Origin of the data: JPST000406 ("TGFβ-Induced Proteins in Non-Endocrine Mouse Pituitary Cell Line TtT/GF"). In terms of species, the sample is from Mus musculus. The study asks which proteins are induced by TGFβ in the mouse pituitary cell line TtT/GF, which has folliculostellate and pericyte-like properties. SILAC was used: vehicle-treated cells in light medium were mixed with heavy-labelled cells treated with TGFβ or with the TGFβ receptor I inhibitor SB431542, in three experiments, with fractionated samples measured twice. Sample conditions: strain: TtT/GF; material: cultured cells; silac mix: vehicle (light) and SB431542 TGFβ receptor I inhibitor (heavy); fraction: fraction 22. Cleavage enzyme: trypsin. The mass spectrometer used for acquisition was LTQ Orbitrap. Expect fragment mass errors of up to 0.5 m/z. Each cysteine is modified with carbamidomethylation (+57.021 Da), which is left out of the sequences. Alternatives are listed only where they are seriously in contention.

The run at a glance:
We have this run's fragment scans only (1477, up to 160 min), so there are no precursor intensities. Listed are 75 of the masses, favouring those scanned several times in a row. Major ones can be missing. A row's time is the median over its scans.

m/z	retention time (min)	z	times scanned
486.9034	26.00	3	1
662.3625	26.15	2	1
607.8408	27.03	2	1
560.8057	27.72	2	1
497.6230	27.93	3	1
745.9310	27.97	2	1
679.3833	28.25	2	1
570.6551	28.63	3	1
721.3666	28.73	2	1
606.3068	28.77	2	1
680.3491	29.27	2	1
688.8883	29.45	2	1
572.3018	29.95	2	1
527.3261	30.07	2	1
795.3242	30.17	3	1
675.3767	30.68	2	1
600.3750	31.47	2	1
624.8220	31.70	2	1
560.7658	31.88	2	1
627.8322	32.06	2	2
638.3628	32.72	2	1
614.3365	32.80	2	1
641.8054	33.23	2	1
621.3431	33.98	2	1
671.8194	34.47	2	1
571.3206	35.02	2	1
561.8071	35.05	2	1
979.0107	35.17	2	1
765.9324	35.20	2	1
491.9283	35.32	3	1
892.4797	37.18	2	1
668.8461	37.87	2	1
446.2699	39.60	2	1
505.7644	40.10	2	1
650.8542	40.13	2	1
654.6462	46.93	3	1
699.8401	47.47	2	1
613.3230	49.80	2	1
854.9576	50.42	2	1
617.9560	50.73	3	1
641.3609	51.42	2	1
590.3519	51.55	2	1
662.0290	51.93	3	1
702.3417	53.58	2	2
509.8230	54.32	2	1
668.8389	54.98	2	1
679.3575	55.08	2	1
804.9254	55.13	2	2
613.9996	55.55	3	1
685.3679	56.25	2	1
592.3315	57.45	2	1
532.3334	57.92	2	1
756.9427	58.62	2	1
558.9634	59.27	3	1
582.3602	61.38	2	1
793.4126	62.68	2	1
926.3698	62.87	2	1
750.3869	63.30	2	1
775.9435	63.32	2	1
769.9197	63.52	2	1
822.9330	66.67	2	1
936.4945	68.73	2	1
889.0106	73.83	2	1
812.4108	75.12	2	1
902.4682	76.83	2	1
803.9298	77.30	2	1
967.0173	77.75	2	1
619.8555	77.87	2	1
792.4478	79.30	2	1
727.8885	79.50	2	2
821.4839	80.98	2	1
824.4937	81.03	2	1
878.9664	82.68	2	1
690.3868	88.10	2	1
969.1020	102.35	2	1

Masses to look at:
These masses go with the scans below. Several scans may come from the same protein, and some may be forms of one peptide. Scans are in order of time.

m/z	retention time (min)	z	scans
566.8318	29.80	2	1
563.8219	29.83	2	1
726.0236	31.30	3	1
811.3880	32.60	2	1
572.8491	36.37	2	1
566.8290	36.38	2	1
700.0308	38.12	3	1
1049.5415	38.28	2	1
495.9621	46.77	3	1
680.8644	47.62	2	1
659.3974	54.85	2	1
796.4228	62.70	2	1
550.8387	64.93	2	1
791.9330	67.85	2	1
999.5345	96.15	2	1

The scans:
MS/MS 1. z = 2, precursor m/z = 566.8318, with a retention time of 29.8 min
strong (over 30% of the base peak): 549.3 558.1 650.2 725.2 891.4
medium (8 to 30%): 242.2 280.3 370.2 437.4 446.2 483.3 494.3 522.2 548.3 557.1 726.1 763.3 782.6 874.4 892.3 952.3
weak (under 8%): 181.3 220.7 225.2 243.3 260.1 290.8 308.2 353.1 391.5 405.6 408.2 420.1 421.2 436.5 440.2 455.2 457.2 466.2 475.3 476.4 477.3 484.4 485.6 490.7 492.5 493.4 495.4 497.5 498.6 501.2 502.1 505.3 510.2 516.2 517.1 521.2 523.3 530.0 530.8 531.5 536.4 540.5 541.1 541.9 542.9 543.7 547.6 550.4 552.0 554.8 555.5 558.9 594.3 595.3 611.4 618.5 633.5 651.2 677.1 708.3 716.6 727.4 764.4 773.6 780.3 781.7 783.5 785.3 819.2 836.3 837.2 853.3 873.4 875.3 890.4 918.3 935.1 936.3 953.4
Proposed sequence: LQQLQNQVR(+6)
Probability correct: 99%
Other candidates: n/a
From: Palladin (Palld, Q9ET54)
Fragment ions:
b2-NH3 225.2
b2 242.2
y2 280.3
b3-NH3 353.1
b3 370.2
y3 408.2
y7++ 446.2
b4-NH3 466.2
b4 483.3
y4 522.2
y4 iso1 523.3
precursor-H2O++ 558.1
b5-NH3 594.3
b5-NH3 iso1 595.3
b5 611.4
y5 650.2
y5 iso1 651.2
b6-NH3 708.3
b6 725.2
y6 763.3
y6 iso1 764.4
b7-NH3 836.3
b7-NH3 iso1 837.2
b7 853.3
y7-NH3 874.4
y7-NH3 iso1 875.3
y7 891.4
y7 iso1 892.3
b8 952.3
b8 iso1 953.4

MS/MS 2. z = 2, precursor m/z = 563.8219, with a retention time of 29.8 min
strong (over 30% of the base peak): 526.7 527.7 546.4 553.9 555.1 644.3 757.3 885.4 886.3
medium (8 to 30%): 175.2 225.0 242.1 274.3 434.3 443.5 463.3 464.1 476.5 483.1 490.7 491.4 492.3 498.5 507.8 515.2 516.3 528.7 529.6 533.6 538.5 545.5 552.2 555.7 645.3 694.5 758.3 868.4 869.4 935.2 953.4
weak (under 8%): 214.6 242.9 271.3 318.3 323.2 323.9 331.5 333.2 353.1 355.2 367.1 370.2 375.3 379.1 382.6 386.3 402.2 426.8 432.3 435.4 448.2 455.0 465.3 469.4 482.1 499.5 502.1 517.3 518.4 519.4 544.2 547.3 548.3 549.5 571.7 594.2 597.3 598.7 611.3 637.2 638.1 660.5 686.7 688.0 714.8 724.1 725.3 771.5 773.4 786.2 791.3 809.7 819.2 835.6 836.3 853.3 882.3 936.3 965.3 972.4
Relative to scan 1, this peptide measures about 6.02 Da lighter. Recurring here: scan 1's b2, b3, b4, b5 and b7. Shifted by that mass: scan 1's y2 to 274.3, y3 to 402.2, y4 to 516.3, y5 to 644.3, y6 to 757.3.
Proposed sequence: LQQLQNQVR
Probability correct: 99%
Other candidates: n/a
From: Palladin (Palld, Q9ET54)
Fragment ions:
y1 175.2
b2-NH3 225.0
b2 242.1
y2 274.3
b3-NH3 353.1
b3 370.2
y3 402.2
y7++ 443.5
b4 483.1
y4 516.3
y4 iso1 517.3
precursor-H2O++ 555.1
b5 611.3
y5 644.3
y5 iso1 645.3
y6 757.3
y6 iso1 758.3
b7-NH3 836.3
b7 853.3
y7-NH3 868.4
y7 885.4

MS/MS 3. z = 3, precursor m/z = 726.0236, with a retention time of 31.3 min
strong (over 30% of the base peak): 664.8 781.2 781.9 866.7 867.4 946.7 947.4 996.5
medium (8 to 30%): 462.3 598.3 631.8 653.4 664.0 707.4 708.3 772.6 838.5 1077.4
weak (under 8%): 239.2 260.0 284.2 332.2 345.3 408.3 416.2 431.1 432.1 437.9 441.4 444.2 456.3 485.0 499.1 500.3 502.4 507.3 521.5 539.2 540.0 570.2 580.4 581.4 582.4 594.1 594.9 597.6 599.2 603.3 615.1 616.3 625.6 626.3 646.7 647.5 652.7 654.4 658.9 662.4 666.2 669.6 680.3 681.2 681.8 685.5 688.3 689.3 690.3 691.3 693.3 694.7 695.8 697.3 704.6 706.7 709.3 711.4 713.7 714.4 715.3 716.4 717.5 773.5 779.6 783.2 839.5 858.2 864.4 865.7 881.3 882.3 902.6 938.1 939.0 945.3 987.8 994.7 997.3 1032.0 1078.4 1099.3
Proposed sequence: LAVCGNPATSQPVTSSNHSSR(+6)
Probability correct: 99%
Other candidates: n/a
From: E3 ubiquitin-protein ligase NEDD4 (Nedd4, P46935)
Fragment ions:
b6-NH3 598.3
b6-NH3 iso1 599.2
y18+++ 631.8
y19+++ 664.8
y6 693.3
y13++ 697.3
y15-H2O++ 772.6
y15++ 781.2
y16++ 838.5
y17++ 866.7
y8 881.3
y8 iso1 882.3
y18++ 947.4
y19++ 996.5
y20++ 1032.0
y10 1077.4
y10 iso1 1078.4

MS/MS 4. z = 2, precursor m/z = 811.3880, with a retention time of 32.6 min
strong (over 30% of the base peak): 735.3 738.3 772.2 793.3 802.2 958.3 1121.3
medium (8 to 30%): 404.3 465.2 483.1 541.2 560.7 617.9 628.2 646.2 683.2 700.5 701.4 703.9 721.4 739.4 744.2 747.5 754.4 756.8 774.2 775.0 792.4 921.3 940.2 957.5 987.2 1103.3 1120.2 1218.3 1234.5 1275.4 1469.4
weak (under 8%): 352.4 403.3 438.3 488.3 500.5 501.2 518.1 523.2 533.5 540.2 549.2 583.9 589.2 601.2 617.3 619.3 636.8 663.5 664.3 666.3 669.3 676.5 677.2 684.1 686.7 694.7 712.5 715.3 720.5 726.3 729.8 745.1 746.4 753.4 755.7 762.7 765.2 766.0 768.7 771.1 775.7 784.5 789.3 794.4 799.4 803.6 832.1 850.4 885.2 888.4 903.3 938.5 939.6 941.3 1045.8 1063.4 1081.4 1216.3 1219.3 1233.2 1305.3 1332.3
Proposed sequence: AGSTALYWACHGGHK(+6)
Probability correct: 99%
Other candidates: n/a
From: Osteoclast-stimulating factor 1 (Ostf1, Q62422)
Fragment ions:
y4 404.3
b6-H2O 483.1
b6 501.2
y5-H2O 523.2
y5 541.2
y10++ 617.9
b7-H2O 646.2
b7 664.3
y6-H2O 683.2
y6 701.4
y12++ 703.9
b14++ 735.3
y13-H2O++ 738.3
y13++ 747.5
y7 772.2
precursor-H2O++ 802.2
b8 850.4
b9-H2O 903.3
b9 921.3
y8 958.3
b10-H2O 1063.4
b10 1081.4
y9 1121.3
b11 1218.3
b11 iso1 1219.3
y10 1234.5
b12 1275.4
b14 1469.4

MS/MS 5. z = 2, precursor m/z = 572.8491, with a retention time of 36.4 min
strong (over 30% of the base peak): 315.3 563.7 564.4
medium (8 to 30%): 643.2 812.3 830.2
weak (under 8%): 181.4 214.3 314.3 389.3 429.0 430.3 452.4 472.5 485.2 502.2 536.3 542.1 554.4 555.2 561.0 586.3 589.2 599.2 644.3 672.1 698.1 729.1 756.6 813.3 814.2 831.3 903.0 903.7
Proposed sequence: QIFLGGVDK(+6)R(+6)
Probability correct: 99%
Other candidates: n/a
From: ADP/ATP translocase 2 (Slc25a5, P51881)
Fragment ions:
y1 181.4
y2 315.3
y8++ 452.4
precursor-H2O++ 563.7
y6 643.2
y6 iso1 644.3
y7 756.6
b8-H2O 812.3
b8-H2O iso1 813.3
b8 830.2
b8 iso1 831.3
y8 903.7

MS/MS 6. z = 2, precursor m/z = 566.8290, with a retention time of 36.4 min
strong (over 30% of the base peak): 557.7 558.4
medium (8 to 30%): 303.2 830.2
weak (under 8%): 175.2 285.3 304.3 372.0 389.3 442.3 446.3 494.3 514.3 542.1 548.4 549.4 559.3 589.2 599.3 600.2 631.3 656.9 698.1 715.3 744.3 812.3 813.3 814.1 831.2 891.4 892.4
Against scan 5, the neutral mass is about 12.04 Da lighter. Recurring here: scan 5's b8. Moved by the same mass: that scan's y2 to 303.2, y6 to 631.3, y7 to 744.3, y8 to 891.4.
Proposed sequence: QIFLGGVDKR
Probability correct: 99%
Other candidates: n/a
From: ADP/ATP translocase 2 (Slc25a5, P51881)
Fragment ions:
y2 303.2
b5-NH3 542.1
precursor-H2O++ 557.7
y6 631.3
y7 744.3
b8-H2O 812.3
b8 830.2
b8 iso1 831.2
y8 891.4
y8 iso1 892.4

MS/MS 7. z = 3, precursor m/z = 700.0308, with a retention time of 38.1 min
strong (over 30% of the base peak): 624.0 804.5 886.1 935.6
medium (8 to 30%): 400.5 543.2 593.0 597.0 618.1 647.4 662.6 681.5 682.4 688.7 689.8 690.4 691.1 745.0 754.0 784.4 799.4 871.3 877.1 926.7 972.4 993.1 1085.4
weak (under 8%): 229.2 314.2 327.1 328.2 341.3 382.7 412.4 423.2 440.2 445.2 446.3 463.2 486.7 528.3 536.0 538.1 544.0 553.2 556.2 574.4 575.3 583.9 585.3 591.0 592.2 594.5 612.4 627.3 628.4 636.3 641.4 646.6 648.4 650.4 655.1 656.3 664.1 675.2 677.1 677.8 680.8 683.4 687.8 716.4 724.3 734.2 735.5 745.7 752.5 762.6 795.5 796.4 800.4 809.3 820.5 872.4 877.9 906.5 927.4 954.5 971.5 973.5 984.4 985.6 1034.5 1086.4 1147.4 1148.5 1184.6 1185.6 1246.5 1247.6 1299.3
Proposed sequence: LDVYTQWHQQPQTTKPK
Probability correct: 99%
Other candidates: n/a
From: Palladin (Palld, Q9ET54)
Fragment ions:
b2 229.2
b3 328.2
y7++ 400.5
y9++ 528.3
b5 592.2
y10++ 597.0
y15+++ 624.0
y16+++ 662.6
y11++ or b11-H2O++ 689.8
y12-H2O++ 745.0
y12++ or b12-H2O++ 754.0
y7 799.4
y7 iso1 800.4
y13++ 804.5
y14-H2O++ 877.1
y14++ 886.1
b7 906.5
y15-H2O++ 926.7
y15++ 935.6
y16++ 993.1

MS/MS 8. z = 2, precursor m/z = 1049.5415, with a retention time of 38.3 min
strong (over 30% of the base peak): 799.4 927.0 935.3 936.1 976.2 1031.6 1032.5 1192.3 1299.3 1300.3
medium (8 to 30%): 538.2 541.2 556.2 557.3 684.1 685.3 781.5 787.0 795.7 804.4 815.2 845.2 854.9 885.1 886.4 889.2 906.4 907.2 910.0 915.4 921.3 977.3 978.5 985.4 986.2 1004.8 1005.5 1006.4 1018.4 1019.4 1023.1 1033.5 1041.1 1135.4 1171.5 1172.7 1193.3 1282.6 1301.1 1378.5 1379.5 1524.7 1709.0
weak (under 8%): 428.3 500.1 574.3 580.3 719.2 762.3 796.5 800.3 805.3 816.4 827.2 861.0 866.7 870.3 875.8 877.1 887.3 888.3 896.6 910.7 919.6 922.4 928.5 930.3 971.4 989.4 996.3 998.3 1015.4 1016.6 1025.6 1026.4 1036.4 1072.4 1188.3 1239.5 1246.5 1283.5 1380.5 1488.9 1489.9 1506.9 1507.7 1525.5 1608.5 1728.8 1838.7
Same neutral mass as scan 7, at another charge and at about the same time. The peaks in common include that scan's b7, y7 and y15++.
Proposed sequence: LDVYTQWHQQPQTTKPK
Probability correct: 99%
Other candidates: n/a
From: Palladin (Palld, Q9ET54)
Fragment ions:
y5-H2O 556.2
y5-H2O iso1 557.3
y6-H2O 684.1
y7 799.4
y7 iso1 800.3
y13++ or b13-H2O++ 804.4
b7-NH3 889.2
b7 906.4
y15++ 935.3
b16++ 976.2
b8-NH3 1026.4
b9 1171.5
y10 1192.3
y10 iso1 1193.3
b10 1299.3
b10 iso1 1300.3
y11 or b11-H2O 1378.5
b11-NH3 1379.5
b11-NH3 iso1 1380.5
b12 1524.7
b12 iso1 1525.5
b13-NH3 1608.5

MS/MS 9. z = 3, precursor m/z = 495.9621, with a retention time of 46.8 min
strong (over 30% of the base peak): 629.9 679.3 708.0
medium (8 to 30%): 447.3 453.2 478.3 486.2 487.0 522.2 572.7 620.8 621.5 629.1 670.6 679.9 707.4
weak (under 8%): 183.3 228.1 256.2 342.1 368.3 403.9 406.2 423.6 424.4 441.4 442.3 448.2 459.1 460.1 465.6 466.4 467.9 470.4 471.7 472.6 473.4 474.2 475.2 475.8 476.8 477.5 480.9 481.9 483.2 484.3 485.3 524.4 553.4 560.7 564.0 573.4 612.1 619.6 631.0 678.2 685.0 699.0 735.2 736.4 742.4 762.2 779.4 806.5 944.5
Proposed sequence: AGVNTVTTLVENK(+6)K(+6)
Probability correct: 99%
Other candidates: n/a
From: Large ribosomal subunit protein eL8 (Rpl7a, P12970)
Fragment ions:
b3 228.1
y12+++ 453.2
y9++ 522.2
y10++ 572.7
y11-H2O++ 620.8
y11++ 629.9
y12-H2O++ 670.6
y12++ 679.3
y13-H2O++ 699.0
y13++ 708.0

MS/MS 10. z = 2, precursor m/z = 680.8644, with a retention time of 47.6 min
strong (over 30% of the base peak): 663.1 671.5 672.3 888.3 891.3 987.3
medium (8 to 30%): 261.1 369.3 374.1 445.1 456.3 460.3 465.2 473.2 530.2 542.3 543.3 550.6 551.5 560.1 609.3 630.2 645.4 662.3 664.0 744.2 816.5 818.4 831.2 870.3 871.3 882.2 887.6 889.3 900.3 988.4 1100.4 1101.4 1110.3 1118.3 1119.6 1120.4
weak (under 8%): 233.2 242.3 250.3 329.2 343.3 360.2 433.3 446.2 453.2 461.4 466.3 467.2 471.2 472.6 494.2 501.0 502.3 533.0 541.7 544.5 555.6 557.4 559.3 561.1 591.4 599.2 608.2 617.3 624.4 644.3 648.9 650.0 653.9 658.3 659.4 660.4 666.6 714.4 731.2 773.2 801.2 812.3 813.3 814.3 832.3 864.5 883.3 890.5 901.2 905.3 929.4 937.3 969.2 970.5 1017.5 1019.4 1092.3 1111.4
Proposed sequence: LFIVGSNSSSSTR(+6)
Probability correct: 99%
Other candidates: n/a
From: Glutamate--cysteine ligase regulatory subunit (Gclm, O09172)
Fragment ions:
b2 261.1
y3 369.3
b3 374.1
y4 456.3
b4 473.2
b5 530.2
y5 543.3
y11++ 550.6
b6-H2O 599.2
b6 617.3
y6 630.2
precursor-H2O++ 671.5
b7 731.2
y7 744.2
b8-NH3 801.2
y8-H2O 813.3
b8 818.4
y8 831.2
y8 iso1 832.3
y9-H2O 870.3
y9 888.3
y9 iso1 889.3
b9 905.3
y10 987.3
y10 iso1 988.4
y11 1100.4
y11 iso1 1101.4

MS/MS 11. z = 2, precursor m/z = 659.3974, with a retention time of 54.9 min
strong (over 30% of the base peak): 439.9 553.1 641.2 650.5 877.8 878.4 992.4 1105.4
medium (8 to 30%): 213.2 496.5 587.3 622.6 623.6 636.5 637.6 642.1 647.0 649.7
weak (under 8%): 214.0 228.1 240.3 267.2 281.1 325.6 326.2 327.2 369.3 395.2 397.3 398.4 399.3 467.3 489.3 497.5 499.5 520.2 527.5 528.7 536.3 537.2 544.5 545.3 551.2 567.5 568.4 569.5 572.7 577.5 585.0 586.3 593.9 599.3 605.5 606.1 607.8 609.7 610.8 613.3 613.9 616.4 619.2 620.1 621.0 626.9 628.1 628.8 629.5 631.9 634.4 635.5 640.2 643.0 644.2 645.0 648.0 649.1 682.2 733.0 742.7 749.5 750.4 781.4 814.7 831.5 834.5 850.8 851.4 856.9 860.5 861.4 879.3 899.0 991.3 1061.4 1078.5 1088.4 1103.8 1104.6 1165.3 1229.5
Proposed sequence: VILNPVNTNLSK(+6)
Probability correct: 99%
Other candidates: n/a
From: Kinesin family member 13B (Kif13b, A0A286YCV9)
Fragment ions:
b2 213.2
b3 326.2
y8++ or b4 439.9
y4 467.3
y9++ 496.5
b5-NH3 520.2
y10++ 553.1
y5 568.4
y5 iso1 569.5
b6 636.5
precursor-H2O++ 650.5
y6 682.2
y7 781.4
b8 851.4
y8-H2O 860.5
y8-NH3 861.4
y8 878.4
y8 iso1 879.3
y9 992.4
b10-NH3 1061.4
b10 1078.5
y10 1105.4

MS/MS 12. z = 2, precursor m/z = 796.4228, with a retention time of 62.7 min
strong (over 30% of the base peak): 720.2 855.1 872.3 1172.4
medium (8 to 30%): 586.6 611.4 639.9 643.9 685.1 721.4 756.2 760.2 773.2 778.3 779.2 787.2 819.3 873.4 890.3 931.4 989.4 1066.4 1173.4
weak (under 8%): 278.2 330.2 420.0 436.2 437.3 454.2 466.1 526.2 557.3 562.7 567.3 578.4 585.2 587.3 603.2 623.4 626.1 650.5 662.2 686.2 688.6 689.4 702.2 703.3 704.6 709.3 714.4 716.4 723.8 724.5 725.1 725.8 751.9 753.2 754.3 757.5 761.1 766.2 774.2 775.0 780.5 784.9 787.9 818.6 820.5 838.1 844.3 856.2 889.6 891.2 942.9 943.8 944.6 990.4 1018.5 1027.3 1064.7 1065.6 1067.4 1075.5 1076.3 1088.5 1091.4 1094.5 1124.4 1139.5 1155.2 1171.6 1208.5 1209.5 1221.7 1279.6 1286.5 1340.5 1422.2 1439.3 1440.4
Proposed sequence: AAYNPGQAVPWNAVK(+6)
Probability correct: 99%
Other candidates: n/a
From: Cell cycle and apoptosis regulator protein 2 (Ccar2, Q8VDP4)
Fragment ions:
y11++ 586.6
y12++ 643.9
b7-NH3 685.1
b7-NH3 iso1 686.2
y6 720.2
y6 iso1 721.4
b8-NH3 756.2
b8 773.2
b8 iso1 774.2
precursor-H2O++ 787.2
y7 819.3
y7 iso1 820.5
b9 872.3
b9 iso1 873.4
y8 890.3
y8 iso1 891.2
y9 1018.5
y10 1075.5
y10 iso1 1076.3
y11 1172.4
y11 iso1 1173.4
y12 1286.5
b13 1340.5

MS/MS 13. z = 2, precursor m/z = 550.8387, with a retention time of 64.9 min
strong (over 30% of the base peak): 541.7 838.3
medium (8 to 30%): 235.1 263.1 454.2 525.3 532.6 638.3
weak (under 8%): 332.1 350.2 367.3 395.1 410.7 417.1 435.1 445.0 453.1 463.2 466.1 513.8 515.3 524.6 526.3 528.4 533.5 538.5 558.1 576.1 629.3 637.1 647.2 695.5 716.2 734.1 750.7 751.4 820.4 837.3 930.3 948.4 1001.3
Proposed sequence: VYSILASTLK(+6)
Probability correct: 99%
Other candidates: n/a
From: WD repeat-containing protein 1 (Wdr1, O88342)
Fragment ions:
a2 235.1
b2 263.1
y3 367.3
y8-H2O++ 410.7
b4-H2O 445.0
y4 454.2
b4 463.2
y5 525.3
y5 iso1 526.3
precursor-H2O++ 541.7
b5-H2O 558.1
b5 576.1
b6-H2O 629.3
y6 638.3
b6 647.2
b7-H2O 716.2
y7 751.4
y8-H2O 820.4
y8 838.3

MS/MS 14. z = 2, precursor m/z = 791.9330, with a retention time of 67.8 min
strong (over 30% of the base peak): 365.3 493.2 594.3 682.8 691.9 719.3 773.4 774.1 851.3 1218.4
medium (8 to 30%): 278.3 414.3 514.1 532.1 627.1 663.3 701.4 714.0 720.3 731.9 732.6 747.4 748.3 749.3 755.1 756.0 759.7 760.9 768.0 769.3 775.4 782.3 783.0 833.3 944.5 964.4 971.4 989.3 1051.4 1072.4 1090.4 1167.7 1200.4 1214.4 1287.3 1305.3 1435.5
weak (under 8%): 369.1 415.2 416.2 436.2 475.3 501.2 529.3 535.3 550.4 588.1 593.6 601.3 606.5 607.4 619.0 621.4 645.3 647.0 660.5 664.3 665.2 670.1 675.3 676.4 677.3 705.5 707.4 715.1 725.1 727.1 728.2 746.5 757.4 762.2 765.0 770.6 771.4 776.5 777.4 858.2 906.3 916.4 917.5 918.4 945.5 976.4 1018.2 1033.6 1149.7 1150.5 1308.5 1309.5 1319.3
Proposed sequence: LSPAYSLGSLTGASPR(+6)
Probability correct: 99%
Other candidates: n/a
From: Pleckstrin homology-like domain family B member 1 (Phldb1, Q6PDH0)
Fragment ions:
y2 278.3
y3 365.3
b4 369.1
y4 436.2
y5 493.2
b5-H2O 514.1
b5 532.1
y6 594.3
b6-H2O 601.3
b6 619.0
y14-H2O++ 682.8
y14++ 691.9
y7 707.4
precursor-H2O++ 783.0
y9-H2O 833.3
y9 851.3
b9-H2O 858.2
y10 964.4
b10-H2O 971.4
b10 989.3
y11 1051.4
b11-H2O 1072.4
b11 1090.4
b13-H2O 1200.4
y12 1214.4
b13 1218.4
b14 1305.3

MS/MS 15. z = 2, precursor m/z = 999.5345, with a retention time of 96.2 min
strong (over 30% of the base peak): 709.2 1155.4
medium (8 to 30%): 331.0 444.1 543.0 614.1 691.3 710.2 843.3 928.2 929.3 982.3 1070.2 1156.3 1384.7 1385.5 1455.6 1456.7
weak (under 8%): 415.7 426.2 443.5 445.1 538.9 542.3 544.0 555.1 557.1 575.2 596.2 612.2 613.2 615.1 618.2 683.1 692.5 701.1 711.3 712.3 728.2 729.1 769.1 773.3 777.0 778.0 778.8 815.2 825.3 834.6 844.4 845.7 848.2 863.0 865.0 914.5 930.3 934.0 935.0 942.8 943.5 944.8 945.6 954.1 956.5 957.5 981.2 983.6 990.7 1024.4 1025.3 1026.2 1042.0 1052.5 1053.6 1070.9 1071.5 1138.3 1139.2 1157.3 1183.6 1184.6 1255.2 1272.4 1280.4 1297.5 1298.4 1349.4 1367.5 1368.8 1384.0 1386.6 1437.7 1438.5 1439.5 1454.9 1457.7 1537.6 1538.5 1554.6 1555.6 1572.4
Proposed sequence: no peptide assigned

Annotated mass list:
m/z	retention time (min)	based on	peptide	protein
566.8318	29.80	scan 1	LQQLQNQVR(+6)	Palld
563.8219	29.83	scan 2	LQQLQNQVR	Palld
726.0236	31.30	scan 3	LAVCGNPATSQPVTSSNHSSR(+6)	Nedd4
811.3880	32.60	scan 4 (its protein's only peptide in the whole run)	AGSTALYWACHGGHK(+6)	Ostf1 (rests on one peptide)
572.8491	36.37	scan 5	QIFLGGVDK(+6)R(+6)	Slc25a5
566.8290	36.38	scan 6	QIFLGGVDKR	Slc25a5
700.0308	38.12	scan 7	LDVYTQWHQQPQTTKPK	Palld
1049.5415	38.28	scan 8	LDVYTQWHQQPQTTKPK	Palld
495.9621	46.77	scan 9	AGVNTVTTLVENK(+6)K(+6)	Rpl7a
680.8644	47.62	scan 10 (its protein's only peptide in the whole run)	LFIVGSNSSSSTR(+6)	Gclm (rests on one peptide)
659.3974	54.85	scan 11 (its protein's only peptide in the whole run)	VILNPVNTNLSK(+6)	Kif13b (rests on one peptide)
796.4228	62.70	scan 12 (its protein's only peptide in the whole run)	AAYNPGQAVPWNAVK(+6)	Ccar2 (rests on one peptide)
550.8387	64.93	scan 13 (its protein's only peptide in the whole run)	VYSILASTLK(+6)	Wdr1 (rests on one peptide)
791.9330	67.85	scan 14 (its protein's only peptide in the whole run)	LSPAYSLGSLTGASPR(+6)	Phldb1 (rests on one peptide)
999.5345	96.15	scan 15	unassigned	-

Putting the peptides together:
- Scans 1, 2, 7 and 8: 2 peptides of Palladin (Palld, Q9ET54). These scans cover residues 667-675 and 1348-1364 of its 1408 residues.